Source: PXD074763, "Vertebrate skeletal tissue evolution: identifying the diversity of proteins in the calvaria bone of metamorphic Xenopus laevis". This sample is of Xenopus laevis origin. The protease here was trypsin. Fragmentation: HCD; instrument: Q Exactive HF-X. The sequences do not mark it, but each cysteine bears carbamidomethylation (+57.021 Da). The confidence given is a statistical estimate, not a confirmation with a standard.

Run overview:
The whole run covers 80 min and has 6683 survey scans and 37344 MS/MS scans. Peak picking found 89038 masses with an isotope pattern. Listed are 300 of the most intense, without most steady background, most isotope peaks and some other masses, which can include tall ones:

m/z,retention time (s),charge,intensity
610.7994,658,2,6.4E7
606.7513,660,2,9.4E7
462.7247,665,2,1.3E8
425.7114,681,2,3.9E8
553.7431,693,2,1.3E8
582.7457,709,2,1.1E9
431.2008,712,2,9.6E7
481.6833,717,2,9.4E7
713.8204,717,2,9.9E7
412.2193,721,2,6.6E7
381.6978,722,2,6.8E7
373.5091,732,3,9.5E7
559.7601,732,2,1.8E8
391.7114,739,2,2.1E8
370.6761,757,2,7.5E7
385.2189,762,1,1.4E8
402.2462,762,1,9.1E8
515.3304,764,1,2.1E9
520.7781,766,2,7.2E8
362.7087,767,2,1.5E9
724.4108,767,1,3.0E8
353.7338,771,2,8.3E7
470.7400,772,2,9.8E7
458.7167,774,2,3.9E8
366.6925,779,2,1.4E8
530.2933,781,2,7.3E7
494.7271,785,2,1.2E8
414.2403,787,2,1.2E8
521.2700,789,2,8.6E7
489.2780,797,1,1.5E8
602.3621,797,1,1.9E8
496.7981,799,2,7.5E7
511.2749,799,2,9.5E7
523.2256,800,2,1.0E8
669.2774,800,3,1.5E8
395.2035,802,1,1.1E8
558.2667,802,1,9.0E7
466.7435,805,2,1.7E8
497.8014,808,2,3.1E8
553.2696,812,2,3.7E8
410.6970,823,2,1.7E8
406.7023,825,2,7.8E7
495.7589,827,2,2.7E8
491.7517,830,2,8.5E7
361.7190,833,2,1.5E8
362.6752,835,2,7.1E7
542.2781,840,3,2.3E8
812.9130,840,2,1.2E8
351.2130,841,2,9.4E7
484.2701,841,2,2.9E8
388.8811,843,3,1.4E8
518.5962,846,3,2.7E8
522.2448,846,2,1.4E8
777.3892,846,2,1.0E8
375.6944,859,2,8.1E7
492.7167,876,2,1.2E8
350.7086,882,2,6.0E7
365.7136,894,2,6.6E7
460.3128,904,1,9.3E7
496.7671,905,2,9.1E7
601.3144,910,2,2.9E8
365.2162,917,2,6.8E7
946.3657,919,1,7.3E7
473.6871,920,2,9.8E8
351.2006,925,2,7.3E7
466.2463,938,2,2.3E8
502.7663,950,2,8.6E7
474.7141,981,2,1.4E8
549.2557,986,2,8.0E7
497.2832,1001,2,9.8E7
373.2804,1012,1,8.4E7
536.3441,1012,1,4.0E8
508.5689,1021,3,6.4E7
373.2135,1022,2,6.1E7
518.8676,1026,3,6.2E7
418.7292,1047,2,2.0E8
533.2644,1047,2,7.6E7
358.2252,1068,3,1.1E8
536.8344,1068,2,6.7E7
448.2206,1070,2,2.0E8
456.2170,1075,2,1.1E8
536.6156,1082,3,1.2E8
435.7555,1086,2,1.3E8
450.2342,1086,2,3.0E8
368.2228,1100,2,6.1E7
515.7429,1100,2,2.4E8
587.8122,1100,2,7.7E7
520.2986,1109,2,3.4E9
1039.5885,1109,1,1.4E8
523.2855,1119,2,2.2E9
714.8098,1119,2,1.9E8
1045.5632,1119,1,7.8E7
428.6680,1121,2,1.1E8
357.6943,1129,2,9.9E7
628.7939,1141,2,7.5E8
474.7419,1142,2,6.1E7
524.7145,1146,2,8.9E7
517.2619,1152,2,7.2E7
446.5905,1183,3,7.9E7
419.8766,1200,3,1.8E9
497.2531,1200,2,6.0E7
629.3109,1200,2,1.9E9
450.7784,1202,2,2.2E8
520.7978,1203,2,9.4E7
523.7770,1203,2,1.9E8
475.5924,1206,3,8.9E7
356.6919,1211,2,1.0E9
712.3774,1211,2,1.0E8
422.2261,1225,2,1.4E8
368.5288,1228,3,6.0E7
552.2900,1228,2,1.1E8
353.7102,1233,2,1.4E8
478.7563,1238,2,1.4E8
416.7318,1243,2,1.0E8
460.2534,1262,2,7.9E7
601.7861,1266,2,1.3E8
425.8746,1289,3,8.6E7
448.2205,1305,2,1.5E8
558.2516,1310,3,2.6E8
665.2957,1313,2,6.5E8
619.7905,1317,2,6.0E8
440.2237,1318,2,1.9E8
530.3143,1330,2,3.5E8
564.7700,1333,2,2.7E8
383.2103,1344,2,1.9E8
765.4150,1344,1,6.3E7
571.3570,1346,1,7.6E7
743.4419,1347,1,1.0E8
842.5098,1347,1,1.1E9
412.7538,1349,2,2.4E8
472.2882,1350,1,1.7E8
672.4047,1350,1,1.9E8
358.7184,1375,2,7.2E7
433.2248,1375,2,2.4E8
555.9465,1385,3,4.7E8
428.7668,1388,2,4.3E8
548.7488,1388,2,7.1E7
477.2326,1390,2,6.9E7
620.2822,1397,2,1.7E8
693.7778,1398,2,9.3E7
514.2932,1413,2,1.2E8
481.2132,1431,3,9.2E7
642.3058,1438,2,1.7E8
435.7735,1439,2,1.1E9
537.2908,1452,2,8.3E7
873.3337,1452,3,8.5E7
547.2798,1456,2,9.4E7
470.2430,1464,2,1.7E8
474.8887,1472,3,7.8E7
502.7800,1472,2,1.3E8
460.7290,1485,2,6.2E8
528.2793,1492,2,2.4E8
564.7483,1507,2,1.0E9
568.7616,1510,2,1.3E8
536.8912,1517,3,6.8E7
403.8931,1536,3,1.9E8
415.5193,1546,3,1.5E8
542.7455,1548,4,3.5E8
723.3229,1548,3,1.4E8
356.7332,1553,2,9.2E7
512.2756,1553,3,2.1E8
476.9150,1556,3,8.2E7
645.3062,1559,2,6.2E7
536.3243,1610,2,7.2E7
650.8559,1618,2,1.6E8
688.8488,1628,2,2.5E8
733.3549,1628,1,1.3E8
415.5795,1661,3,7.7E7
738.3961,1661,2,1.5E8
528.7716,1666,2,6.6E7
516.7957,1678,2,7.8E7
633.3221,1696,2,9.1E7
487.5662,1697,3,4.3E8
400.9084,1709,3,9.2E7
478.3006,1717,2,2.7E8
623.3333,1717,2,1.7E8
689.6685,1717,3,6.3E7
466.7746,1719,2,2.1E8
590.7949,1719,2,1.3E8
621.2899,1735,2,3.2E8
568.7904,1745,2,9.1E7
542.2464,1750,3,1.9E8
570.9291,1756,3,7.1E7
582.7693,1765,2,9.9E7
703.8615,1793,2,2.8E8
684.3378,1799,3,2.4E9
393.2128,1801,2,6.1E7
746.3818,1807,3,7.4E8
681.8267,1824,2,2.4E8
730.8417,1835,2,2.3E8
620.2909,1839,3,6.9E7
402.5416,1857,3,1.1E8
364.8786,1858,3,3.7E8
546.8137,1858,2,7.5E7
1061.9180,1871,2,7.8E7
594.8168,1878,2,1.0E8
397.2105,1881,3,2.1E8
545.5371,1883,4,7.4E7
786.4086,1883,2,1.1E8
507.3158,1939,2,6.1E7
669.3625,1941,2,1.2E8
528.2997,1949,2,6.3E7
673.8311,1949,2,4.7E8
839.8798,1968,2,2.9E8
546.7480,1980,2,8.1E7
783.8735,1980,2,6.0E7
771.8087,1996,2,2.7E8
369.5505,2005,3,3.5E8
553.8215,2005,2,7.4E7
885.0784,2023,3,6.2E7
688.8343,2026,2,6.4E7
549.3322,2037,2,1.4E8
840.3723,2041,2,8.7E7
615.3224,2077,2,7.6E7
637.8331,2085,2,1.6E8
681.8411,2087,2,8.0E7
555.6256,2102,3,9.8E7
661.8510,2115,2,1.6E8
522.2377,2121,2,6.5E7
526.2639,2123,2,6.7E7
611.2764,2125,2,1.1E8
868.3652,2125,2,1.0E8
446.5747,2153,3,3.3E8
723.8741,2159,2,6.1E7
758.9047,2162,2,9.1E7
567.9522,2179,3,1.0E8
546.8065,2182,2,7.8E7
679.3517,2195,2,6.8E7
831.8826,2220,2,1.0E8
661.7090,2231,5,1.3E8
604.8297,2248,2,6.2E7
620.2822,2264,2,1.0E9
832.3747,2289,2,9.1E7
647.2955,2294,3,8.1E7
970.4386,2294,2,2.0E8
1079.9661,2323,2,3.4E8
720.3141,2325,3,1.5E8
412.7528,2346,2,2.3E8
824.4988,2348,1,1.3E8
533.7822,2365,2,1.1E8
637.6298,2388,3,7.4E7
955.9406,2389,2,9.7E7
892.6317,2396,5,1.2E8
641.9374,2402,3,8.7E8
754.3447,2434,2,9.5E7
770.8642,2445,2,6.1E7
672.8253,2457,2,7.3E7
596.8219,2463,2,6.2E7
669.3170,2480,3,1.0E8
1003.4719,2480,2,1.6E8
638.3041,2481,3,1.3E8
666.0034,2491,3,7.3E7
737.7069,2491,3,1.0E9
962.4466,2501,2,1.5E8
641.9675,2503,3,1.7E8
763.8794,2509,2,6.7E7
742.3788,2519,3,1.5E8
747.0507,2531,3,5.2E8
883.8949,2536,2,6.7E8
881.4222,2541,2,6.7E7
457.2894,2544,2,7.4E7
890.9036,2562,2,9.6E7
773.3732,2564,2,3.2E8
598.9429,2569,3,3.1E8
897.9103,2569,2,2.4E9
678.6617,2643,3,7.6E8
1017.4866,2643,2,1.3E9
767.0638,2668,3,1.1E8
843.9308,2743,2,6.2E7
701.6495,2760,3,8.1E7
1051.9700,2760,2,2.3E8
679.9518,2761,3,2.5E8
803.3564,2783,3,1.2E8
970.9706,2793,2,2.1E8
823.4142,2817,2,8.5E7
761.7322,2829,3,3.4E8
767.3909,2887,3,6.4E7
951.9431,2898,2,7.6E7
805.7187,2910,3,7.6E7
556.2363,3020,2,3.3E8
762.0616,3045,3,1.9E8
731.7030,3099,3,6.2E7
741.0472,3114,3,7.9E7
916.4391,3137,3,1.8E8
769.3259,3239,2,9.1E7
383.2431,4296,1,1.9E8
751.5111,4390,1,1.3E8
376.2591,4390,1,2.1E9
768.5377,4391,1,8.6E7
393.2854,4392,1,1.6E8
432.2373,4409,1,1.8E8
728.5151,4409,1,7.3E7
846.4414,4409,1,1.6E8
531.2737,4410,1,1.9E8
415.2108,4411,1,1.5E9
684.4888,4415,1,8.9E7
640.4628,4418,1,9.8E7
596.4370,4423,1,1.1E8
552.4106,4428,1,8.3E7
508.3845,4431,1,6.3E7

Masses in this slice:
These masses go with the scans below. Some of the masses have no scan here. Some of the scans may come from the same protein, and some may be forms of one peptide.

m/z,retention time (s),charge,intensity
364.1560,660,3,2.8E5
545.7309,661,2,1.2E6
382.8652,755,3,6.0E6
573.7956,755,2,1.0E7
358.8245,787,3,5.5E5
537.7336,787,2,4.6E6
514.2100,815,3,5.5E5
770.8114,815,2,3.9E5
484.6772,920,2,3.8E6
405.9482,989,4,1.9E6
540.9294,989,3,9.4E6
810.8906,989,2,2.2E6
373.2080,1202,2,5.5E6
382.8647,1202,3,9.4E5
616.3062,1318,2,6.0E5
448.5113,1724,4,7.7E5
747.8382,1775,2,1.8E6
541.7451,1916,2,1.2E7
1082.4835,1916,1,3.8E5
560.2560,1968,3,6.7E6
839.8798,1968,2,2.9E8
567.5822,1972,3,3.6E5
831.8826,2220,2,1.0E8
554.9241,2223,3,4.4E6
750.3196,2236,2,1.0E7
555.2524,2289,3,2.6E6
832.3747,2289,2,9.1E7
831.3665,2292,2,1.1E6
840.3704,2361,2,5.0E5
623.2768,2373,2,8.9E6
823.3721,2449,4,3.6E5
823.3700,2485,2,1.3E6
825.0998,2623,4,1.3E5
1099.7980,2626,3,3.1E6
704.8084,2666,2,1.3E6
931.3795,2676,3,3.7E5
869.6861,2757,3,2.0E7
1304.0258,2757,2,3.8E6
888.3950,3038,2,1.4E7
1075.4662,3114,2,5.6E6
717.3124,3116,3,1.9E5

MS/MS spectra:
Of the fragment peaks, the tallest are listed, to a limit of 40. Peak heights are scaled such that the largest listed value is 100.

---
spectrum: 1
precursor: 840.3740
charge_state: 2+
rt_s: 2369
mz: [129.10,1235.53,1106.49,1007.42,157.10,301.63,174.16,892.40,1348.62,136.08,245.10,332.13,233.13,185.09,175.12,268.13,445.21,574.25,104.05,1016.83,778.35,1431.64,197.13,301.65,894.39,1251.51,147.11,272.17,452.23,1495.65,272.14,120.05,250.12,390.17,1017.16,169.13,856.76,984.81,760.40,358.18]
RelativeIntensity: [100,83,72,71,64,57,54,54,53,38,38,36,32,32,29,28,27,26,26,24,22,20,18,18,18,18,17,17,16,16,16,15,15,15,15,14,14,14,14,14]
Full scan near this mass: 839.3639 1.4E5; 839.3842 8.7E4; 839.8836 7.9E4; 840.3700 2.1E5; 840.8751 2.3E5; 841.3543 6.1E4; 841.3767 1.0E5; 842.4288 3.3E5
First choice: SPM[Oxidation]IEVN[Deamidated]NYYYNR
Chance of being right: 98%
Peak labels:
imm(M)	104.05
imm(Y)	136.08
a2	157.10
y1	175.12
b2	185.09
internal PM[Oxidation]	245.10
b3-CH4SO	268.13
y2-NH3	272.14
b3	332.13
internal PM[Oxidation]I	358.18
internal M[Oxidation]IE	390.17
b4	445.21
y3	452.23
b5	574.25
y5	778.35
y6	892.40
y7	1007.42
y8	1106.49
y9	1235.53
y10	1348.62
y11	1495.65

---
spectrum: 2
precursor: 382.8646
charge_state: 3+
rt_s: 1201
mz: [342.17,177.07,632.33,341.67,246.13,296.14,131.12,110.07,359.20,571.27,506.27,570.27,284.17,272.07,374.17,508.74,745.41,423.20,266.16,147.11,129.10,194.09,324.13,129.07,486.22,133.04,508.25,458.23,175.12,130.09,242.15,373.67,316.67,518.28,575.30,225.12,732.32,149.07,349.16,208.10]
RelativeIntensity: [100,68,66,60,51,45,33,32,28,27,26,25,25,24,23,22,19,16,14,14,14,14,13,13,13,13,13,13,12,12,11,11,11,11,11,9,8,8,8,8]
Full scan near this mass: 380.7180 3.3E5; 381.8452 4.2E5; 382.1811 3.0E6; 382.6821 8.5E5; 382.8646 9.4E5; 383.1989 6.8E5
First choice: LQCLGGPHHK
Chance of being right: 99%
Peak labels:
imm(H)	110.07
y1-H2O	129.10
y1-NH3	130.09
imm(C(cam))	133.04
y1	147.11
b2-NH3	225.12
b2	242.15
y2-H2O	266.16
y2	284.17
y6^2	316.67
internal GGPH	349.16
y9-NH3^2	508.74
y4	518.28
y5	575.30
y6	632.33
y7	745.41

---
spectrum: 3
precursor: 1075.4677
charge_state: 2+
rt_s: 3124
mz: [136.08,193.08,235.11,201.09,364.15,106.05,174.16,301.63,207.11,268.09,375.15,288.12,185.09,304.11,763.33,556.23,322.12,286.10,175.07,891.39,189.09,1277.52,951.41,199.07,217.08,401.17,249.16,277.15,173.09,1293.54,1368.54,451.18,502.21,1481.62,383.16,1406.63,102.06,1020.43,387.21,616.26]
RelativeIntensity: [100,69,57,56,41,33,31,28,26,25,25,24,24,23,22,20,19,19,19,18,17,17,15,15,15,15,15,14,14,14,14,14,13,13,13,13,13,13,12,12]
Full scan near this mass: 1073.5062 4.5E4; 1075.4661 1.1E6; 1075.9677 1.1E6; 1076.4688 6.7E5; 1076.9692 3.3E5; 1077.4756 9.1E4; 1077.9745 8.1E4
First choice: STPSSETNFQECLLYAESS
Chance of being right: 90%
Peak labels:
imm(E)	102.06
y1	106.05
imm(Y)	136.08
y2-H2O	175.07
b2	189.09
y2	193.08
internal AES	288.12
y3-H2O	304.11
y3	322.12
internal YAE	364.15
y4-H2O	375.15
internal CLL	387.21
internal PSSE	401.17
internal YAES	451.18
internal PSSET	502.21
y5	556.23
internal PSSETN	616.26
b9	951.41
b12	1368.54
b13	1481.62

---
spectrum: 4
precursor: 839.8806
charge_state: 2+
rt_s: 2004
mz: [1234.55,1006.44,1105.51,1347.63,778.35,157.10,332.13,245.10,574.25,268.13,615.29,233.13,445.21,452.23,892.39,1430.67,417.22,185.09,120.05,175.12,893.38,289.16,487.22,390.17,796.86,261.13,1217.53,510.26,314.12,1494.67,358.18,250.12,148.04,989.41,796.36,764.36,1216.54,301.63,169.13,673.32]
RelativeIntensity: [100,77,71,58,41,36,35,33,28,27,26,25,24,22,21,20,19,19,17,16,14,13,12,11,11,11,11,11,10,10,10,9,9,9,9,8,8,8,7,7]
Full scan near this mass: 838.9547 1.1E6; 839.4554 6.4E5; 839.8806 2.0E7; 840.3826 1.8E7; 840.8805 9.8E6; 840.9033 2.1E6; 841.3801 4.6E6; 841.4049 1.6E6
Relative to scan 1, the neutral mass is about 0.99 Da lighter. Recurring here: scan 1's b2, b3, b4, b5, y1, y3, y5 and y6. Moved by the same mass: that scan's y7 to 1006.44, y8 to 1105.51, y9 to 1234.55, y10 to 1347.63, y11 to 1494.67.
First choice: SPM[Oxidation]IEVNNYYYNR
Chance of being right: 99%
Peak labels:
a2	157.10
y1	175.12
b2	185.09
internal M[Oxidation]I-CO	233.13
internal PM[Oxidation]	245.10
internal M[Oxidation]I	261.13
b3-CH4SO	268.13
y2	289.16
b3-H2O	314.12
b3	332.13
internal PM[Oxidation]I	358.18
internal M[Oxidation]IE	390.17
a4	417.22
b4	445.21
y3	452.23
internal PM[Oxidation]IE	487.22
b5-CH4SO	510.26
b5	574.25
y4	615.29
b6	673.32
y12-CH4SO^2	764.36
y5	778.35
y12^2	796.36
y12^2 13C	796.86
y6	892.39
y7-NH3	989.41
y7	1006.44
y8	1105.51
y9-H2O	1216.54
y9-NH3	1217.53
y9	1234.55
y10	1347.63
y11-CH4SO	1430.67
y11	1494.67

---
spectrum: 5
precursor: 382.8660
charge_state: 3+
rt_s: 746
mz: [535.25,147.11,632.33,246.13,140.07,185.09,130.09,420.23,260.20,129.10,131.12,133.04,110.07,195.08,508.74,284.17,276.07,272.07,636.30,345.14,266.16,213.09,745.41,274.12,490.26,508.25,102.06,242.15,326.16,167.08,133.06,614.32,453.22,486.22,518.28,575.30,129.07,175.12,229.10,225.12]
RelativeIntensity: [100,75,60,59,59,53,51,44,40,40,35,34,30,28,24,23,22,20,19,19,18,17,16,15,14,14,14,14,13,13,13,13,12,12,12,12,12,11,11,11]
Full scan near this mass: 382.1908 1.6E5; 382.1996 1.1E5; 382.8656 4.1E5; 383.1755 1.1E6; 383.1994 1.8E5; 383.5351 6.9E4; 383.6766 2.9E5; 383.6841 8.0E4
Same precursor as scan 2, but 8 min earlier. Shared peaks include that scan's b2, y1, y2, y4, y5, y6 and y7.
First choice: LQCLGGPHHK
Chance of being right: 99%
Peak labels:
imm(H)	110.07
y1-H2O	129.10
y1-NH3	130.09
imm(C(cam))	133.04
y1	147.11
b2-NH3	225.12
b2	242.15
y2-H2O	266.16
y2	284.17
y8^2	453.22
y9-NH3^2	508.74
y4	518.28
y5	575.30
y6	632.33
y7	745.41

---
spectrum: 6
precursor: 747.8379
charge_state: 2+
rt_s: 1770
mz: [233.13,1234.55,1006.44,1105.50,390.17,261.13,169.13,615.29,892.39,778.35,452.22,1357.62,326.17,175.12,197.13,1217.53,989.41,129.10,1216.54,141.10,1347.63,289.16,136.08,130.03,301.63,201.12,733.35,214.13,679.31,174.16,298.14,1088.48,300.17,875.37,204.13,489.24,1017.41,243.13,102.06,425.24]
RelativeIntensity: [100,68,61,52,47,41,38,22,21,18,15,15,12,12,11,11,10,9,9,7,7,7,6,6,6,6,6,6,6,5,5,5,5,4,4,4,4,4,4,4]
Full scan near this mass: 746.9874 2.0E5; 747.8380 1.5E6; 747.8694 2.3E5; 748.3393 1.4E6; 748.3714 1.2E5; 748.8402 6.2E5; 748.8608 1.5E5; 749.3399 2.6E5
Compared with scan 4, this peptide measures about 184.09 Da lighter. Recurring here: scan 4's y3, y4, y5, y6, y7, y8, y9 and y10. Moved by the same mass: scan 4's b4 to 261.13 (b2 here), b5 to 390.17 (b3 here), b6 to 489.24 (b4 here).
First choice: M[Oxidation]IEVNNYYYNR
Chance of being right: 99%
Peak labels:
imm(E)	102.06
imm(Y)	136.08
y1	175.12
b2-CH4SO	197.13
a2	233.13
internal IE	243.13
b2	261.13
y2	289.16
b3-CH4SO	326.17
b3	390.17
b4-CH4SO	425.24
y3	452.22
b4	489.24
y4	615.29
y5	778.35
y6-NH3	875.37
y6	892.39
y7-NH3	989.41
y7	1006.44
y8-NH3	1088.48
y8	1105.50
y9-H2O	1216.54
y9-NH3	1217.53
y9	1234.55
y10	1347.63

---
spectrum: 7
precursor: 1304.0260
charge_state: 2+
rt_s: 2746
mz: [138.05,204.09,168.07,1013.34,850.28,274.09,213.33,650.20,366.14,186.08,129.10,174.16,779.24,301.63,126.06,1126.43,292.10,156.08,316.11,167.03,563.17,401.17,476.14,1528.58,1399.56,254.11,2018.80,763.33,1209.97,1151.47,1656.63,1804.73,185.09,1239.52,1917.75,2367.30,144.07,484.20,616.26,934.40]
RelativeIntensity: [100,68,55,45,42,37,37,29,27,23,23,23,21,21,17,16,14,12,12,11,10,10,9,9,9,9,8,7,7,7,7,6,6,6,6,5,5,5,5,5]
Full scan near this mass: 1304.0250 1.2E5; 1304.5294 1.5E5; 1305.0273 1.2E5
Relative to scan 3, the neutral mass is about 457.12 Da heavier. Shifted by that mass: scan 3's y1 to 563.17 (y4 here), y2 to 650.20 (y5 here), y3 to 779.24 (y6 here), y5 to 1013.34 (y8 here).
First choice: STPSSETNFQECLLYAESSCCH
Chance of being right: 99%
Peak labels:
y1	156.08
y2	316.11
internal PSSE	401.17
y3	476.14
y4	563.17
internal PSSETN	616.26
y5	650.20
y6	779.24
y7	850.28
y8	1013.34
y9	1126.43
y20^2	1209.97
y10	1239.52
y12	1528.58
y15	1917.75
y16	2018.80

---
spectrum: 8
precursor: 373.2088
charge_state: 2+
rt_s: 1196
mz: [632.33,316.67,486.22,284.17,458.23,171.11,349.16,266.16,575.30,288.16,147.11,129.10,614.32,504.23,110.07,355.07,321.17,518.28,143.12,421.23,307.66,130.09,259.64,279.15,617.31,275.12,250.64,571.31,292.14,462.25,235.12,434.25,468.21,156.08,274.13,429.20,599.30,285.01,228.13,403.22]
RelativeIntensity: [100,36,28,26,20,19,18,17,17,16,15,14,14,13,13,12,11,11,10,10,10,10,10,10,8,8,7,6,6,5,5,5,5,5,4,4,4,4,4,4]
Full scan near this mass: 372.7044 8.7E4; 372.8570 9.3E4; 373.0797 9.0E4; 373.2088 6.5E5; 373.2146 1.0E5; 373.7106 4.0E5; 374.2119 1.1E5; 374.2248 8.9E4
Relative to scan 2, the neutral mass is about 401.17 Da lighter. The two peak together, so the shorter may have broken off the longer in the ion source. The peaks in common include scan 2's y1, y2, y4, y5, y6 and y6^2.
First choice: LGGPHHK
Chance of being right: 99%
Peak labels:
imm(H)	110.07
y1-H2O	129.10
y1-NH3	130.09
a2	143.12
y1	147.11
b2	171.11
b3	228.13
internal PH	235.12
y4^2	259.64
y2-H2O	266.16
internal HH	275.12
y2	284.17
y5^2	288.16
internal GPH	292.14
y6^2	316.67
internal GGPH	349.16
y3-H2O	403.22
y3	421.23
internal GPHH	429.20
a5	434.25
b5	462.25
y4	518.28
a6	571.31
y5	575.30
b6	599.30
y6	632.33

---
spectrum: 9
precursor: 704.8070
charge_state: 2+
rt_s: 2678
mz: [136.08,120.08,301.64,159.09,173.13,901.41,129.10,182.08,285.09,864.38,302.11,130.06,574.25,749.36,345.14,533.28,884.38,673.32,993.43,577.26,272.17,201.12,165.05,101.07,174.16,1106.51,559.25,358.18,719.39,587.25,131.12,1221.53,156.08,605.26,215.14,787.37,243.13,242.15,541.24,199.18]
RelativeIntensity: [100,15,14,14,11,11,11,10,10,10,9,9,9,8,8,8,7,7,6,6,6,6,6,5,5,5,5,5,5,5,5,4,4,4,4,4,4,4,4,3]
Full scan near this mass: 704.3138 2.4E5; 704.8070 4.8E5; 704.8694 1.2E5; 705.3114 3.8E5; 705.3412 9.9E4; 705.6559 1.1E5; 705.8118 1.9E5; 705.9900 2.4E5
Relative to scan 4, the neutral mass is about 270.15 Da lighter. The peaks in common include scan 4's b5 and b6. Shifted by that mass: that scan's y3 to 182.08 (y1 here), y4 to 345.14 (y2 here).
First choice: SPM[Oxidation]IEVNNYYY
Chance of being right: 75%
Other possibilities: SP[Oxidation]MIEVNNYYY, 25%
Peak labels, taking the likeliest candidate:
imm(Y)	136.08
y1	182.08
internal IE-CO	215.14
internal IE	243.13
y2	345.14
internal PM[Oxidation]I	358.18
b5	574.25
b6	673.32
b7	787.37
b8-NH3	884.38
b8	901.41

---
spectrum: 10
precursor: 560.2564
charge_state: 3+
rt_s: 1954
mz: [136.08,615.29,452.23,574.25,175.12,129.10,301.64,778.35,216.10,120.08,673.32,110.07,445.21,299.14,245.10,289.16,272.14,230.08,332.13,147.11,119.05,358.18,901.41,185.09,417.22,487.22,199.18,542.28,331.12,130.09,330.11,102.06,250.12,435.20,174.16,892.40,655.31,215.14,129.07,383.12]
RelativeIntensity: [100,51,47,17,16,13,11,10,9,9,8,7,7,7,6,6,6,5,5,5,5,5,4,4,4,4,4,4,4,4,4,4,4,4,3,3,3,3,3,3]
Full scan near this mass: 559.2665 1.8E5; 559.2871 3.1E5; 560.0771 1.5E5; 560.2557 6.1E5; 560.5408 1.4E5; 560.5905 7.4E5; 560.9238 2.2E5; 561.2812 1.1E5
The same neutral mass as scan 4, at another charge. Shared peaks include that scan's b5, b6, y1, y2, y3, y4, y5 and y6.
First choice: SPM[Oxidation]IEVNNYYYNR
Chance of being right: 99%
Peak labels:
imm(E)	102.06
imm(Y)	136.08
y1	175.12
b2	185.09
internal PM[Oxidation]	245.10
y2-NH3	272.14
y2	289.16
b3	332.13
internal PM[Oxidation]I	358.18
a4	417.22
y3-NH3	435.20
b4	445.21
y3	452.23
internal PM[Oxidation]IE	487.22
b5	574.25
y4	615.29
b6-H2O	655.31
b6	673.32
y5	778.35
y6	892.40
b8	901.41

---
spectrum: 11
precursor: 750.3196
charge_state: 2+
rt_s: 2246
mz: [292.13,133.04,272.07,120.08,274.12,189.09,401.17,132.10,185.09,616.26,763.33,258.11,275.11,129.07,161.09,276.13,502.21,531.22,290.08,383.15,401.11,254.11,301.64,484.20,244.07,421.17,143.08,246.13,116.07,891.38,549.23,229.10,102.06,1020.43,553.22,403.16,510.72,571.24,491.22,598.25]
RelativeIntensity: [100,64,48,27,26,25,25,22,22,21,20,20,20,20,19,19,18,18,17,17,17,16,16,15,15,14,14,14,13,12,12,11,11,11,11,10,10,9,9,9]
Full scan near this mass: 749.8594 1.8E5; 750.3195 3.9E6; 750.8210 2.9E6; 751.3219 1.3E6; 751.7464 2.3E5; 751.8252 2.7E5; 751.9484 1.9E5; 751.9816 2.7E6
First choice: STPSSETNFQECL
Chance of being right: 90%
Peak labels:
imm(E)	102.06
imm(F)	120.08
y1	132.10
imm(C(cam))	133.04
a2	161.09
b2	189.09
y2-H2O	274.12
y2	292.13
internal PSSE	401.17
y3-H2O	403.16
y3	421.17
internal TNFQ	491.22
internal PSSET	502.21
y4-H2O	531.22
y4	549.23
b6-H2O	571.24
internal PSSETN	616.26

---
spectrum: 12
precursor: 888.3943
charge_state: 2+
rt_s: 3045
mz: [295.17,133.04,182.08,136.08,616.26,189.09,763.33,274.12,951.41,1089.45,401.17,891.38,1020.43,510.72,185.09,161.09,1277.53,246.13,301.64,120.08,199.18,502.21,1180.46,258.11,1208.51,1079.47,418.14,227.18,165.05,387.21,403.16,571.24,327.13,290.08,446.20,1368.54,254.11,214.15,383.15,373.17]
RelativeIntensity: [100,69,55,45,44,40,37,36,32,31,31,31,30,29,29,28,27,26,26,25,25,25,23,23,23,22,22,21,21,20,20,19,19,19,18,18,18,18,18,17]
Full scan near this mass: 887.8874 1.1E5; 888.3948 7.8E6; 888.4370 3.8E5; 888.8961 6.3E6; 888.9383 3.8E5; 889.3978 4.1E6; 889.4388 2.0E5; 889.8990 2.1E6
Against scan 3, this peptide measures about 374.15 Da lighter. Shared peaks include that scan's b2, b9 and b12. Moved by the same mass: that scan's y5 to 182.08 (y1 here).
First choice: STPSSETNFQECLLY
Chance of being right: 99%
Peak labels:
imm(F)	120.08
imm(C(cam))	133.04
imm(Y)	136.08
a2	161.09
y1	182.08
b2	189.09
y2	295.17
b4	373.17
internal CLL	387.21
internal PSSE	401.17
internal ECL	403.16
internal QEC	418.14
internal PSSET	502.21
b6-H2O	571.24
internal PSSETN	616.26
b9	951.41
b10	1079.47
b11	1208.51
b12	1368.54

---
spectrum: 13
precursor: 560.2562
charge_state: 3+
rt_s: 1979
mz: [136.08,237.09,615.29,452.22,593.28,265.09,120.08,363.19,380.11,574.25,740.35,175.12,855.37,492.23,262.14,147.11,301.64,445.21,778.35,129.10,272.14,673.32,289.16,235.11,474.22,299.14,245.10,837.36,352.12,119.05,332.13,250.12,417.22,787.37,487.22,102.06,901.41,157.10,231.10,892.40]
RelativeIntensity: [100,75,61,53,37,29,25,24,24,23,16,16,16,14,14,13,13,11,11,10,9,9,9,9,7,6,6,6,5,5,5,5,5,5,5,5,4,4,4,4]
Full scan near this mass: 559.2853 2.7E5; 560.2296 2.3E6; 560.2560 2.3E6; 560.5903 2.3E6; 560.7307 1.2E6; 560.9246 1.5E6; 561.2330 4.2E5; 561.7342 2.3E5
Same neutral mass as scan 4, at another charge and at about the same time. Recurring here: that scan's b5, b6, y1, y2, y3, y4, y5 and y6.
First choice: SPM[Oxidation]IEVNNYYYNR
Chance of being right: 99%
Peak labels:
imm(E)	102.06
imm(Y)	136.08
a2	157.10
y1	175.12
internal PM[Oxidation]	245.10
y2-NH3	272.14
y2	289.16
b3	332.13
a4	417.22
b4	445.21
y3	452.22
internal PM[Oxidation]IE	487.22
b5	574.25
y4	615.29
b6	673.32
y5	778.35
b7	787.37
y6	892.40
b8	901.41

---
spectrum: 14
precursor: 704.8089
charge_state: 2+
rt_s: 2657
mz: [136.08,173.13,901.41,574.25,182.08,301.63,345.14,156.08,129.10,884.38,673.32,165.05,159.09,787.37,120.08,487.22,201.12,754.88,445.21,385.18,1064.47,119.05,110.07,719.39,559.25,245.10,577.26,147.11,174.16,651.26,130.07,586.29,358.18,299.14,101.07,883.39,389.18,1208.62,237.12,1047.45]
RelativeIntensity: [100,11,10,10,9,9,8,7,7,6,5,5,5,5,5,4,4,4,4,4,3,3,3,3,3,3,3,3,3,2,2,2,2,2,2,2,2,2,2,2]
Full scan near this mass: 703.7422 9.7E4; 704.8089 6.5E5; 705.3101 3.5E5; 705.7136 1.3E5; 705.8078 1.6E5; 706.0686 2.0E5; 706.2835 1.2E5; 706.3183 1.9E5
Relative to scan 4, this peptide measures about 270.14 Da lighter. Recurring here: that scan's b4, b5 and b6. Moved by the same mass: that scan's y3 to 182.08 (y1 here), y4 to 345.14 (y2 here).
First choice: SPM[Oxidation]IEVNNYYY
Chance of being right: 75%
Other possibilities: SP[Oxidation]MIEVNNYYY, 25%
Peak labels, taking the likeliest candidate:
imm(Y)	136.08
y1	182.08
internal PM[Oxidation]	245.10
y2	345.14
internal PM[Oxidation]I	358.18
b4	445.21
internal PM[Oxidation]IE	487.22
b5	574.25
internal PM[Oxidation]IEV	586.29
b6	673.32
b7	787.37
b8-H2O	883.39
b8-NH3	884.38
b8	901.41
b9-NH3	1047.45
b9	1064.47

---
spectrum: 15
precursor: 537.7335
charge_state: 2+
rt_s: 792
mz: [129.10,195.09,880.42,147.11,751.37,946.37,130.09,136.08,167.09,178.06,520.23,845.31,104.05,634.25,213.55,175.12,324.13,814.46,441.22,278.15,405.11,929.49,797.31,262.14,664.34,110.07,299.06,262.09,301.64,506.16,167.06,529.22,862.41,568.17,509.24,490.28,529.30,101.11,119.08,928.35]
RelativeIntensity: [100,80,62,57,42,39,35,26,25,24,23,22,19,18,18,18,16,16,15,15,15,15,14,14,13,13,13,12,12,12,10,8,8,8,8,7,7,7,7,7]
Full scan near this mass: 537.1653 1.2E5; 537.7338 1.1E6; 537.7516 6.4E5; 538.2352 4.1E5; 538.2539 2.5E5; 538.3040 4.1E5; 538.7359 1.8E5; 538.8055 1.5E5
First choice: KTCEDYMK
Chance of being right: 99%
Peak labels:
a1	101.11
imm(M)	104.05
y1-H2O	129.10
y1-NH3	130.09
imm(Y)	136.08
y1	147.11
y2	278.15
internal CED	405.11
y3	441.22
internal TCED	506.16
prec-NH3^2	529.22
internal CEDY	568.17
b5	634.25
b6	797.31
y6	845.31
b7	928.35
y7	946.37

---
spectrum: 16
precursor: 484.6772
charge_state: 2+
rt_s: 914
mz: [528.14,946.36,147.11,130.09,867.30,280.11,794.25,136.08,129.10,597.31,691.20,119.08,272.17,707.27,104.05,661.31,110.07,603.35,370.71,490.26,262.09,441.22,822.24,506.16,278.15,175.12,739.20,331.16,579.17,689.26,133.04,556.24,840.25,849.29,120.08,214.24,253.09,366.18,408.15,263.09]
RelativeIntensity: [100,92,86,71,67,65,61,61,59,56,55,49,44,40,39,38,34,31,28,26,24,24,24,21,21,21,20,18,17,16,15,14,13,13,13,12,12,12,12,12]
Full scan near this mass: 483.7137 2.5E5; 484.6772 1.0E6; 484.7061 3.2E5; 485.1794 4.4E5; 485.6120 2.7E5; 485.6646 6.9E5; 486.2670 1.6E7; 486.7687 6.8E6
Against scan 15, the neutral mass is about 106.11 Da lighter. Shared peaks include that scan's y1, y2 and y3. Moved by the same mass: scan 15's b5 to 528.14 (b4 here), b6 to 691.20 (b5 here), b7 to 822.24 (b6 here).
First choice: TCEDYMK, carrying a sodium ion in place of a proton (+21.982 Da) at an undetermined site
Chance of being right: 90%
Peak labels:
imm(M)	104.05
y1-H2O	129.10
y1-NH3	130.09
imm(C(cam))	133.04
imm(Y)	136.08
y1	147.11
b2	262.09
y2	278.15
y3	441.22
b4	528.14
y4	556.24
y5-H2O	689.26
b5	691.20
y5	707.27
a6	794.25
b6	822.24
y6-H2O	849.29
y6	867.30

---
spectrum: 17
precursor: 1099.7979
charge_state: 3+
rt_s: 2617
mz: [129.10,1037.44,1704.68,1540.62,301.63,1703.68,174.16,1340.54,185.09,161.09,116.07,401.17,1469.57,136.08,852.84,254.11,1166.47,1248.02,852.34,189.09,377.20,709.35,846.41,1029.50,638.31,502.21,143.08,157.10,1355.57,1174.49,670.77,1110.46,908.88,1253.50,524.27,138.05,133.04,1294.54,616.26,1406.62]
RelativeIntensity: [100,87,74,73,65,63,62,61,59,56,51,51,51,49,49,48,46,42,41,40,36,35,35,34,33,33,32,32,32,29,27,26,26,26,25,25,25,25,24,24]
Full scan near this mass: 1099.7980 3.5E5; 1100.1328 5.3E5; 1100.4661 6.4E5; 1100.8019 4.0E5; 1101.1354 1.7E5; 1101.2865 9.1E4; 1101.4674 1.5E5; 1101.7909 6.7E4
Relative to scan 7, the neutral mass is about 690.33 Da heavier. Moved by the same mass: scan 7's y1 to 846.41 (y7 here), y3 to 1166.47 (y9 here), y4 to 1253.50 (y10 here), y5 to 1340.54 (y11 here), y6 to 1469.57 (y12 here).
First choice: STPSSETNFQECLLYAESSCCHANFTEK
Chance of being right: 90%
Peak labels:
y1-H2O	129.10
imm(C(cam))	133.04
imm(Y)	136.08
internal PS-CO	157.10
a2	161.09
internal PS	185.09
b2	189.09
y3	377.20
internal PSSE	401.17
internal PSSET	502.21
y4	524.27
internal PSSETN	616.26
y5	638.31
y11^2	670.77
y6	709.35
y7	846.41
y14^2	852.34
y14^2 13C	852.84
y15^2	908.88
y9	1166.47
y10	1253.50
y11	1340.54
y12	1469.57
y13	1540.62
y14	1703.68
y14 13C	1704.68

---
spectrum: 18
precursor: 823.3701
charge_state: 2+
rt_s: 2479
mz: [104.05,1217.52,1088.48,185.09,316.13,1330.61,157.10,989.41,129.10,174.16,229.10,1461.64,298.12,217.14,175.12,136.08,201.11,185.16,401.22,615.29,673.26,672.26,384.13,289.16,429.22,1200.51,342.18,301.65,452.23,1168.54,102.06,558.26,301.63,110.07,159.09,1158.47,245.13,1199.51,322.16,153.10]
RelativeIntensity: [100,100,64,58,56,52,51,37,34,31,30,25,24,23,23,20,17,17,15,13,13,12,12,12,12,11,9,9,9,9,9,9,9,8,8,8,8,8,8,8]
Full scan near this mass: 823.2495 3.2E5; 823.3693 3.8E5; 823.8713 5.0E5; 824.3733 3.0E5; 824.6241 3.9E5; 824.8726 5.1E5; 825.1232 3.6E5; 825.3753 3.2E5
First choice: SPMIEVNN[Ammonia-loss]YYYNR
Chance of being right: 35%
Other possibilities: SPMIEVN[Ammonia-loss]NYYYNR, 35%; other, 30%
Peak labels, taking the likeliest candidate:
imm(E)	102.06
imm(M)	104.05
imm(Y)	136.08
a2	157.10
y1	175.12
b2	185.09
internal PM-CO	201.11
internal MI-CO	217.14
internal PM	229.10
internal MI	245.13
y2	289.16
b3-H2O	298.12
b3	316.13
internal PMI	342.18
a4	401.22
b4	429.22
y3	452.23
b5	558.26
y4	615.29
y7	989.41
y8	1088.48
y9-H2O	1199.51
y9-H2O 13C	1200.51
y9	1217.52
y10	1330.61
y11	1461.64

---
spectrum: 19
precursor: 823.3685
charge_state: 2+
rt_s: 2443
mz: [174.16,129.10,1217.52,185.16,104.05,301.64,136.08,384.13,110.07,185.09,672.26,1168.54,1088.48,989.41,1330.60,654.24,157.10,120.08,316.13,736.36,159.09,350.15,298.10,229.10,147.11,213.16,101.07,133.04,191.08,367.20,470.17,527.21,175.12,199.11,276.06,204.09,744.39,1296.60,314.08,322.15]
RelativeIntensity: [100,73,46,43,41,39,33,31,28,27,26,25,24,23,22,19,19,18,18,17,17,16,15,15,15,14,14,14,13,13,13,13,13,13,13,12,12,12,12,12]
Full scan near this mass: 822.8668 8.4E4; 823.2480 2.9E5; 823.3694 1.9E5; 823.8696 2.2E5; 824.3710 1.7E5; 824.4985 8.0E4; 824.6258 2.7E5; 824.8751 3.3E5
First choice: SPMIEVN[Ammonia-loss]NYYYNR
Chance of being right: 25%
Other possibilities: SPMIEVNN[Ammonia-loss]YYYNR, 25%; SPMIEVNNYYYN[Ammonia-loss]R, 25%; other, 25%
Peak labels, taking the likeliest candidate:
imm(M)	104.05
imm(Y)	136.08
a2	157.10
y1	175.12
b2	185.09
b3	316.13
y7	989.41
y8	1088.48
y9	1217.52
y10	1330.60

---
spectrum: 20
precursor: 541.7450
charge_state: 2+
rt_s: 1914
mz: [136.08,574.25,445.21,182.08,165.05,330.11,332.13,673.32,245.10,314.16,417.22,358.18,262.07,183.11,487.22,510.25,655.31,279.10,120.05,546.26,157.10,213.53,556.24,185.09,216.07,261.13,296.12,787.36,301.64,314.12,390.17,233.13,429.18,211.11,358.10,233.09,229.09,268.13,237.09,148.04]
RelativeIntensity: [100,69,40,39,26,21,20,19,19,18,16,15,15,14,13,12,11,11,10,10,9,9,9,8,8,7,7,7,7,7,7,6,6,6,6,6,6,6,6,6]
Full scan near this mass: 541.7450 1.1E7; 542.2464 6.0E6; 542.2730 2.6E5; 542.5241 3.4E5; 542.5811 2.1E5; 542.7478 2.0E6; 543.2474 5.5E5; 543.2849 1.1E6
Compared with scan 4, this peptide measures about 596.27 Da lighter. Recurring here: that scan's b2, b3, b4, b5 and b6. Moved by the same mass: scan 4's y5 to 182.08 (y1 here), y6 to 296.12 (y2 here).
First choice: SPM[Oxidation]IEVNNY
Chance of being right: 95%
Peak labels:
imm(Y)	136.08
a2	157.10
y1	182.08
b2	185.09
internal NN	229.09
internal M[Oxidation]I-CO	233.13
internal PM[Oxidation]	245.10
internal M[Oxidation]I	261.13
b3-CH4SO	268.13
y2-NH3	279.10
y2	296.12
b3-H2O	314.12
b3	332.13
internal PM[Oxidation]I	358.18
internal M[Oxidation]IE	390.17
a4	417.22
b4	445.21
internal PM[Oxidation]IE	487.22
b5-CH4SO	510.25
a5	546.26
b5-H2O	556.24
b5	574.25
b6-H2O	655.31
b6	673.32
b7	787.36

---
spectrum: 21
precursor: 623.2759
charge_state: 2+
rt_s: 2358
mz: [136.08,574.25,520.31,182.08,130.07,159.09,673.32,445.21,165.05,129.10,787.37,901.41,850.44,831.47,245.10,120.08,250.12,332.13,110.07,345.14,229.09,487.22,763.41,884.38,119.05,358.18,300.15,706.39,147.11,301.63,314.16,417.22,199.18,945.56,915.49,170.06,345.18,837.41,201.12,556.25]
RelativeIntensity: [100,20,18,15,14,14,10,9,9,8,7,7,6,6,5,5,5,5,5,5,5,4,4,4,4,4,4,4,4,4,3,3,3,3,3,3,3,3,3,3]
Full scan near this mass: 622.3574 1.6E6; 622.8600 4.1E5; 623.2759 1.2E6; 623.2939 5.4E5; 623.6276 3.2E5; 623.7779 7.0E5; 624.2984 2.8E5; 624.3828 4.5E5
Relative to scan 20, the neutral mass is about 163.06 Da heavier. The peaks in common include scan 20's b3, b4, b5, b6, b7 and y1.
First choice: SPM[Oxidation]IEVNNYY
Chance of being right: 70%
Other possibilities: SP[Oxidation]MIEVNNYY, 25%
Peak labels, taking the likeliest candidate:
imm(Y)	136.08
y1	182.08
internal NN	229.09
internal PM[Oxidation]	245.10
b3	332.13
y2	345.14
internal PM[Oxidation]I	358.18
a4	417.22
b4	445.21
internal PM[Oxidation]IE	487.22
b5-H2O	556.25
b5	574.25
b6	673.32
b7	787.37
b8-CH4SO	837.41
b8-NH3	884.38
b8	901.41

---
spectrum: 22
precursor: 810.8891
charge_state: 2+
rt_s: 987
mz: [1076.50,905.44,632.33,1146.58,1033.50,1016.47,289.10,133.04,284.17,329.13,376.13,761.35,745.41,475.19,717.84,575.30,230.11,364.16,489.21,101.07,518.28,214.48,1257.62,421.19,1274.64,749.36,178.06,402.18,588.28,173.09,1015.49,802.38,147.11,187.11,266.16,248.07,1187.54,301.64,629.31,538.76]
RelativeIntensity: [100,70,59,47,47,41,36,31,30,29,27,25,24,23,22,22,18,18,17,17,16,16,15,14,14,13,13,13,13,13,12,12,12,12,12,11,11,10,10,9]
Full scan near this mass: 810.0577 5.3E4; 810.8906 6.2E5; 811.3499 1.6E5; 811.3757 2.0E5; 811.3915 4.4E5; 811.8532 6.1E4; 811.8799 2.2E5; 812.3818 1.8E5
Against scan 5, this peptide measures about 474.19 Da heavier. Recurring here: scan 5's y1, y2, y4, y5, y6 and y7.
First choice: VSCQLQCLGGPHHK
Chance of being right: 99%
Peak labels:
imm(Q)	101.07
imm(C(cam))	133.04
y1	147.11
b2	187.11
internal SC	248.07
y2-H2O	266.16
y2	284.17
internal CQ	289.10
b3-H2O	329.13
internal SCQ	376.13
internal CQL	402.18
b4	475.19
internal SCQL	489.21
y4	518.28
y5	575.30
b5	588.28
y11-NH3^2	629.31
y6	632.33
y12^2	717.84
y7	745.41
y13^2	761.35
prec-NH3^2	802.38
y8	905.44
y9-NH3	1016.47
y9	1033.50
y10	1146.58
y11-NH3	1257.62
y11	1274.64

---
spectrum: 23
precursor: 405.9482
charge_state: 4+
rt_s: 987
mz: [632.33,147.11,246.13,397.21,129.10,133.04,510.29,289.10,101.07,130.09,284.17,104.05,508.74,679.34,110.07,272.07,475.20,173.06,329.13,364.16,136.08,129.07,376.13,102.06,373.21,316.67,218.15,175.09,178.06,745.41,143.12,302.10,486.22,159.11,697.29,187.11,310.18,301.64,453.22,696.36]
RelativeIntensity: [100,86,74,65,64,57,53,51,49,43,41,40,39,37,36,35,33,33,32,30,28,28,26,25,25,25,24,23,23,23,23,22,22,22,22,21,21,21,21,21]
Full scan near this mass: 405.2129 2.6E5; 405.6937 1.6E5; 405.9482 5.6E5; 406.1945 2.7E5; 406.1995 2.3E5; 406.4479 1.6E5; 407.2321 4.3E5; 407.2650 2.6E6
Same neutral mass as scan 22, in a different charge state and at about the same time. Recurring here: that scan's b2, b4, y1, y2, y6 and y7.
First choice: VSCQLQCLGGPHHK
Chance of being right: 99%
Peak labels:
imm(Q)	101.07
imm(H)	110.07
y1-H2O	129.10
y1-NH3	130.09
imm(C(cam))	133.04
y1	147.11
a2	159.11
b2	187.11
y2	284.17
y6^2	316.67
b3-H2O	329.13
y7^2	373.21
internal SCQ	376.13
y8^2	453.22
b4	475.20
y9-NH3^2	508.74
y6	632.33
y7	745.41

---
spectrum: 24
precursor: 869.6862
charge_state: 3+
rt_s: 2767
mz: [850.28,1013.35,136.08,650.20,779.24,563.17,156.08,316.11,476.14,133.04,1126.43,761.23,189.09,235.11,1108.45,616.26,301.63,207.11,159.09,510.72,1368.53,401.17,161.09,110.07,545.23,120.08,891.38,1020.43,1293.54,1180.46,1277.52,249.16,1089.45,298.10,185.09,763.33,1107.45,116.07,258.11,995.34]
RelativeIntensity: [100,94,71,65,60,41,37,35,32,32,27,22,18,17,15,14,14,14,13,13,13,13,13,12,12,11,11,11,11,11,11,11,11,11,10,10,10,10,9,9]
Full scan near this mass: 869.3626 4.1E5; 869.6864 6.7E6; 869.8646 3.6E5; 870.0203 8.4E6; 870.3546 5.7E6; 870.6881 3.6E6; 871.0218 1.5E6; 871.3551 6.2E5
The same neutral mass as scan 7, in a different charge state and at about the same time. Shared peaks include scan 7's y2, y3, y4, y5, y6, y7, y8 and y9.
First choice: STPSSETNFQECLLYAESSCCH
Chance of being right: 99%
Peak labels:
imm(H)	110.07
imm(F)	120.08
imm(C(cam))	133.04
imm(Y)	136.08
y1	156.08
a2	161.09
internal PS	185.09
b2	189.09
internal YA-CO	207.11
internal YA	235.11
internal QE	258.11
y2-H2O	298.10
y2	316.11
internal PSSE	401.17
y3	476.14
y4	563.17
internal PSSETN	616.26
y5	650.20
y6-H2O	761.23
y6	779.24
y7	850.28
y8-H2O	995.34
y8	1013.35
y9	1126.43
b12	1368.53

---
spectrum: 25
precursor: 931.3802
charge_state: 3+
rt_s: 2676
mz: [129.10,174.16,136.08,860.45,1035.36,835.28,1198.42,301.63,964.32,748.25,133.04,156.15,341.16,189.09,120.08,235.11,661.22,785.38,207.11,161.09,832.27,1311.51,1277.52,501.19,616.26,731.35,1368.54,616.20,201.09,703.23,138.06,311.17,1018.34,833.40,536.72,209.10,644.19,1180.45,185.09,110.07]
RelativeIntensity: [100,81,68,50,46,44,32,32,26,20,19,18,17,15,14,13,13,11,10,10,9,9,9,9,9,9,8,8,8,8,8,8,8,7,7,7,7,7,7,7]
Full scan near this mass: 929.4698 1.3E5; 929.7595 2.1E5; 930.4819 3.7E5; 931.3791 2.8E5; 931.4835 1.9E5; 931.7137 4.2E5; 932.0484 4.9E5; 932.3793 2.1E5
Compared with scan 7, the neutral mass is about 185.08 Da heavier. Moved by the same mass: scan 7's y1 to 341.16 (y3 here), y2 to 501.19 (y4 here), y3 to 661.22 (y5 here), y4 to 748.25 (y6 here), y5 to 835.28 (y7 here).
First choice: STPSSETNFQECLLYAESSCCHAN
Chance of being right: 90%
Peak labels:
imm(H)	110.07
imm(F)	120.08
imm(C(cam))	133.04
imm(Y)	136.08
a2	161.09
internal PS	185.09
b2	189.09
internal AE	201.09
internal YA-CO	207.11
internal HA	209.10
internal YA	235.11
y3	341.16
y4	501.19
internal PSSETN	616.26
y5-NH3	644.19
y5	661.22
y6	748.25
y7	835.28
y8	964.32
y9-NH3	1018.34
y9	1035.36
y10	1198.42
y11	1311.51
b12	1368.54

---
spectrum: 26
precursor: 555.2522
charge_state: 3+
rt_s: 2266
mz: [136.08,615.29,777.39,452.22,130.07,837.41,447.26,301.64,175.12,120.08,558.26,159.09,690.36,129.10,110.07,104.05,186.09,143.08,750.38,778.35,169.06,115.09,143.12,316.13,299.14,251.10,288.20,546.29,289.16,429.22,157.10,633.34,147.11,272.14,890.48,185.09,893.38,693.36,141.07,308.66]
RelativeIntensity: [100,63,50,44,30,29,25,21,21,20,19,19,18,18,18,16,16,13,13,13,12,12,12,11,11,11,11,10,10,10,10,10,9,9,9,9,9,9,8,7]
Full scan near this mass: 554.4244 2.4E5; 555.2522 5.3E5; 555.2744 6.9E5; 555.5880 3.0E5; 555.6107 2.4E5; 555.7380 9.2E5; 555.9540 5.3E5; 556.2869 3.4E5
Compared with scan 1, the neutral mass is about 16.00 Da lighter. Shared peaks include scan 1's b2, y1, y3 and y5. Shifted by that mass: scan 1's b3 to 316.13, b4 to 429.22, b5 to 558.26.
First choice: SPMIEVNN[Deamidated]YYYNR
Chance of being right: 85%
Other possibilities: SPMIEVN[Deamidated]NYYYNR, 5%
Peak labels, taking the likeliest candidate:
imm(M)	104.05
imm(Y)	136.08
a2	157.10
y1	175.12
b2	185.09
y2-NH3	272.14
y2	289.16
b3	316.13
b4	429.22
y3	452.22
b5	558.26
y4	615.29
y5	778.35
y6	893.38

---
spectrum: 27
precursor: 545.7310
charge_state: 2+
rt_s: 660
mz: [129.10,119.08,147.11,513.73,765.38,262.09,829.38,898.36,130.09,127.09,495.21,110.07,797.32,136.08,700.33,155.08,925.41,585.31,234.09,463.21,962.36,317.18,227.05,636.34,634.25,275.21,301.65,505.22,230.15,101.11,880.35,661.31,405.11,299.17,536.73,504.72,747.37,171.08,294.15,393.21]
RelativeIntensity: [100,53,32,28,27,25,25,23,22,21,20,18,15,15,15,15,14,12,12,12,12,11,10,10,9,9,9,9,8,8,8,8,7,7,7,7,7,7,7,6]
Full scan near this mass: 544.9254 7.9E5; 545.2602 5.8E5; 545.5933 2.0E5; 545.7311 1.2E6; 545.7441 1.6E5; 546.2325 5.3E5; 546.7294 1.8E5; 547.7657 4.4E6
Against scan 16, this peptide measures about 122.11 Da heavier. The peaks in common include that scan's b2 and y1. Moved by the same mass: scan 16's y5 to 829.38 (y6 here).
First choice: TCEDYM[Oxidation]KK
Chance of being right: 99%
Peak labels:
imm(K)	101.11
y1-H2O	129.10
y1-NH3	130.09
imm(Y)	136.08
y1	147.11
a2	234.09
b2	262.09
y2	275.21
internal CED	405.11
y7-CH4SO^2	463.21
y7^2	495.21
prec-CH4SO^2	513.73
y4	585.31
y5-CH4SO	636.34
y5	700.33
y6-CH4SO	765.38
y6	829.38
b7-CH4SO	880.35
y7-CH4SO	925.41

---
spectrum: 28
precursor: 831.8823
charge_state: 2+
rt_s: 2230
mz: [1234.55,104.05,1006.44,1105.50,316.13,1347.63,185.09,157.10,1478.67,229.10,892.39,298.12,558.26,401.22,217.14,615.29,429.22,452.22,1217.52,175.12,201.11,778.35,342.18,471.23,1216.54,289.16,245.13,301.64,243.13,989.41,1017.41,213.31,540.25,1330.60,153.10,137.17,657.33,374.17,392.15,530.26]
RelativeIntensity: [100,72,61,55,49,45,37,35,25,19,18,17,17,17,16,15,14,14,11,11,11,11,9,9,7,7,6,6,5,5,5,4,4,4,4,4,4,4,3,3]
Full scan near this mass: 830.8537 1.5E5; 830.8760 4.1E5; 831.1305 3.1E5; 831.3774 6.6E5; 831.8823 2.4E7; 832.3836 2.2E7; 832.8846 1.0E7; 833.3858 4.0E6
Relative to scan 26, this peptide measures about 0.98 Da lighter. Recurring here: that scan's b3, b4, b5, y1, y2, y3, y4 and y5. Moved by the same mass: that scan's y6 to 892.39.
First choice: SPMIEVNNYYYNR
Chance of being right: 99%
Peak labels:
imm(M)	104.05
a2	157.10
y1	175.12
b2	185.09
internal PM-CO	201.11
internal MI-CO	217.14
internal PM	229.10
internal IE	243.13
internal MI	245.13
y2	289.16
b3-H2O	298.12
b3	316.13
internal PMI	342.18
internal MIE	374.17
internal NNY	392.15
a4	401.22
b4	429.22
y3	452.22
internal PMIE	471.23
a5	530.26
b5-H2O	540.25
b5	558.26
y4	615.29
b6	657.33
y5	778.35
y6	892.39
y7-NH3	989.41
y7	1006.44
y8	1105.50
y9-H2O	1216.54
y9-NH3	1217.52
y9	1234.55
y10-NH3	1330.60
y10	1347.63
y11	1478.67

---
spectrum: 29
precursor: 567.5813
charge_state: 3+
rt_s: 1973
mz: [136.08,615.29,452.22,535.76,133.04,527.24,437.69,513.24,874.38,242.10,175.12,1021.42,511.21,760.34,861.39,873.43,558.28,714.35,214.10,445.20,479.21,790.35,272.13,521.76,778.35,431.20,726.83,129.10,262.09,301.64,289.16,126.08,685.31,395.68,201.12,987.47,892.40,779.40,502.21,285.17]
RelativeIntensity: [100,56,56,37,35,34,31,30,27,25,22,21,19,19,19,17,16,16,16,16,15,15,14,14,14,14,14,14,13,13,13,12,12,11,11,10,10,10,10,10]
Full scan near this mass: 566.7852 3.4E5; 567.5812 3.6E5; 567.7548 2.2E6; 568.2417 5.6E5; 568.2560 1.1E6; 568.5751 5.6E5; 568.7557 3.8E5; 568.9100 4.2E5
Compared with scan 10, this peptide measures about 21.97 Da heavier. Recurring here: that scan's y1, y2, y3, y4, y5 and y6.
First choice: SPM[Oxidation]IEVNNYYYNR plus a sodium ion in place of a proton (+21.982 Da), site not determined
Chance of being right: 55%
Other possibilities: SP[Oxidation]MIEVNNYYYNR plus a sodium ion in place of a proton (+21.982 Da), site not determined, 35%
Peak labels, taking the likeliest candidate:
imm(Y)	136.08
y1	175.12
y2-NH3	272.13
y2	289.16
y3	452.22
y4	615.29
y10^2	685.31
y5	778.35
y6	892.40

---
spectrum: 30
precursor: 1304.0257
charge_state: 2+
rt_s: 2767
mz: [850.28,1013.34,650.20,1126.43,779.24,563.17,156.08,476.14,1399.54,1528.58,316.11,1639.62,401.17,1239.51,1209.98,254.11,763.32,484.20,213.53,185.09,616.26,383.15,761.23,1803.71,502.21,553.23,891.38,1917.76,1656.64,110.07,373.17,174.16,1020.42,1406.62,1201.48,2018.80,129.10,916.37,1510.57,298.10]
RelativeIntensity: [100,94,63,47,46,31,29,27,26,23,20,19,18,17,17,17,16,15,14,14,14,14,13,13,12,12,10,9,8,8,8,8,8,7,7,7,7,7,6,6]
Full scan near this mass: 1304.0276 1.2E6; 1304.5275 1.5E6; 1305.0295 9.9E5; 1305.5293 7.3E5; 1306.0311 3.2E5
The same neutral mass as scan 24, in a different charge state and at about the same time. The peaks in common include that scan's y2, y3, y4, y5, y6, y7, y8 and y9.
First choice: STPSSETNFQECLLYAESSCCH
Chance of being right: 90%
Other possibilities: STPSESTNFQECLLYAESSCCH, 5%
Peak labels, taking the likeliest candidate:
imm(H)	110.07
y1	156.08
internal PS	185.09
y2-H2O	298.10
y2	316.11
b4	373.17
internal PSSE	401.17
y3	476.14
internal PSSET	502.21
y4	563.17
internal PSSETN	616.26
y5	650.20
y6-H2O	761.23
y6	779.24
y7	850.28
y8	1013.34
y9	1126.43
y20-NH3^2	1201.48
y20^2	1209.98
y10	1239.51
y11	1399.54
y12-H2O	1510.57
y12	1528.58
y13-NH3	1639.62
y13	1656.64
y14	1803.71
y15	1917.76
y16	2018.80

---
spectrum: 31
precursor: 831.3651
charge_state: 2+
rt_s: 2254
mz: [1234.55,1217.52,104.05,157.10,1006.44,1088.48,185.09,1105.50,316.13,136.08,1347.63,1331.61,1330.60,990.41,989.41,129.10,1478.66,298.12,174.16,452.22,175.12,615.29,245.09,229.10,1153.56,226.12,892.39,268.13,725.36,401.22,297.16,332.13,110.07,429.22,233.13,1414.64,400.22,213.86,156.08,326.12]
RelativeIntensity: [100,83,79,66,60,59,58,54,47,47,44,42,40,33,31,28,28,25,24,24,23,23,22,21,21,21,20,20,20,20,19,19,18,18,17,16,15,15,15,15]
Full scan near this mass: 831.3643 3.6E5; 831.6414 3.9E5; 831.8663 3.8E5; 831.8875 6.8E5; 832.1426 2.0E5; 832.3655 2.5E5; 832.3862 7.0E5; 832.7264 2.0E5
First choice: no peptide assigned

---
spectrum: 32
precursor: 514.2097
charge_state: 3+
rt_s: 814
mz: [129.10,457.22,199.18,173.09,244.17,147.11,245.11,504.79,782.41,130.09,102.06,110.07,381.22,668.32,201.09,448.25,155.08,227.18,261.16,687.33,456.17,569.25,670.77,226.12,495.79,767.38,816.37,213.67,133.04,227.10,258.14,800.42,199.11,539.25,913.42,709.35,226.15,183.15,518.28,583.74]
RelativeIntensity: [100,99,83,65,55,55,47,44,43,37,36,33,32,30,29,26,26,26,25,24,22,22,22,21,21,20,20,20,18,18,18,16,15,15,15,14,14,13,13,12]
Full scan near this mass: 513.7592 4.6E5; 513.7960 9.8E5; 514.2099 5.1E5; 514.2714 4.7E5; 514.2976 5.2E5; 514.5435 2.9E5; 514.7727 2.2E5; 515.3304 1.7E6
First choice: AESSCCHANFTEK
Chance of being right: 85%
Other possibilities: other, 15%
Peak labels:
imm(E)	102.06
imm(H)	110.07
y1-H2O	129.10
y1-NH3	130.09
imm(C(cam))	133.04
y1	147.11
a2	173.09
b2	201.09
y2-H2O	258.14
y9^2	583.74
y11^2	670.77
y6	709.35

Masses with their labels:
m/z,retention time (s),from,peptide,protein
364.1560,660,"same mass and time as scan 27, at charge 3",TCEDYM[Oxidation]KK,izumo1r.L
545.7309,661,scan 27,TCEDYM[Oxidation]KK,izumo1r.L
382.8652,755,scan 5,LQCLGGPHHK,izumo1r.L
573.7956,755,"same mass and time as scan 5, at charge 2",LQCLGGPHHK,izumo1r.L
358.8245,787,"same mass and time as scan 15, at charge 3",KTCEDYMK,izumo1r.L
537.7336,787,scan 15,KTCEDYMK,izumo1r.L
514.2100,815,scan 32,AESSCCHANFTEK,izumo1r.L
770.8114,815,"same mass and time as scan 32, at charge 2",AESSCCHANFTEK,izumo1r.L
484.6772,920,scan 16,"TCEDYMK plus a sodium ion in place of a proton (+21.982 Da), site not determined",izumo1r.L
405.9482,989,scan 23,VSCQLQCLGGPHHK,izumo1r.L
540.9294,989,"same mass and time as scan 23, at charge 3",VSCQLQCLGGPHHK,izumo1r.L
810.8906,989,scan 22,VSCQLQCLGGPHHK,izumo1r.L
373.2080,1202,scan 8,LGGPHHK,izumo1r.L
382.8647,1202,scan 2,LQCLGGPHHK,izumo1r.L
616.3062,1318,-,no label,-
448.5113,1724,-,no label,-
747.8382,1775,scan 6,M[Oxidation]IEVNNYYYNR,izumo1r.L
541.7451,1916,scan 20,SPM[Oxidation]IEVNNY,izumo1r.L
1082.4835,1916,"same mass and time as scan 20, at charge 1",SPM[Oxidation]IEVNNY,izumo1r.L
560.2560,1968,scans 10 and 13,SPM[Oxidation]IEVNNYYYNR,izumo1r.L
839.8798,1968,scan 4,SPM[Oxidation]IEVNNYYYNR,izumo1r.L
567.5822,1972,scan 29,SPM[Oxidation]IEVNNYYYNR with a sodium ion in place of a proton (+21.982 Da) (unlocalised) (site uncertain),izumo1r.L
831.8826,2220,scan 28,SPMIEVNNYYYNR,izumo1r.L
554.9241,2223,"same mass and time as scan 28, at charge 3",SPMIEVNNYYYNR,izumo1r.L
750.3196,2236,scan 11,STPSSETNFQECL,izumo1r.L
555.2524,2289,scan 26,SPMIEVNN[Deamidated]YYYNR,izumo1r.L
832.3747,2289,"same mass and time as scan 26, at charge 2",SPMIEVNN[Deamidated]YYYNR,izumo1r.L
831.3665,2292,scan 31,no label,-
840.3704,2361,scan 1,SPM[Oxidation]IEVN[Deamidated]NYYYNR,izumo1r.L
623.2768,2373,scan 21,SPM[Oxidation]IEVNNYY (site uncertain),izumo1r.L
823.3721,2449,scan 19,SPMIEVN[Ammonia-loss]NYYYNR (only a guess),"izumo1r.L, if the peptide is right"
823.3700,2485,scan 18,SPMIEVNN[Ammonia-loss]YYYNR (only a guess),"izumo1r.L, if the peptide is right"
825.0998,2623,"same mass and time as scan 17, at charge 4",STPSSETNFQECLLYAESSCCHANFTEK,izumo1r.L
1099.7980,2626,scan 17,STPSSETNFQECLLYAESSCCHANFTEK,izumo1r.L
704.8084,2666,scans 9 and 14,SPM[Oxidation]IEVNNYYY (site uncertain),izumo1r.L
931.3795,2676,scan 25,STPSSETNFQECLLYAESSCCHAN,izumo1r.L
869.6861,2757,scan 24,STPSSETNFQECLLYAESSCCH,izumo1r.L
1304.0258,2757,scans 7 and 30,STPSSETNFQECLLYAESSCCH,izumo1r.L
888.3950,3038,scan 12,STPSSETNFQECLLY,izumo1r.L
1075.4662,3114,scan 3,STPSSETNFQECLLYAESS,izumo1r.L
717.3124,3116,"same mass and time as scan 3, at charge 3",STPSSETNFQECLLYAESS,izumo1r.L

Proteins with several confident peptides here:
- Scans 1, 2, 3, 4, 5, 6, 7, 8, 9, 10, 11, 12, 13, 14, 15, 16, 17, 20, 21, 22, 23, 24, 25, 26, 27, 28, 29, 30 and 32: 18 peptides of IZUMO1 receptor, JUNO L homeolog precursor (izumo1r.L, Q6GPF7). These scans cover residues 16-57, 61-73 and 79-87 of its 233 residues. Scans 18 and 19 may belong here too.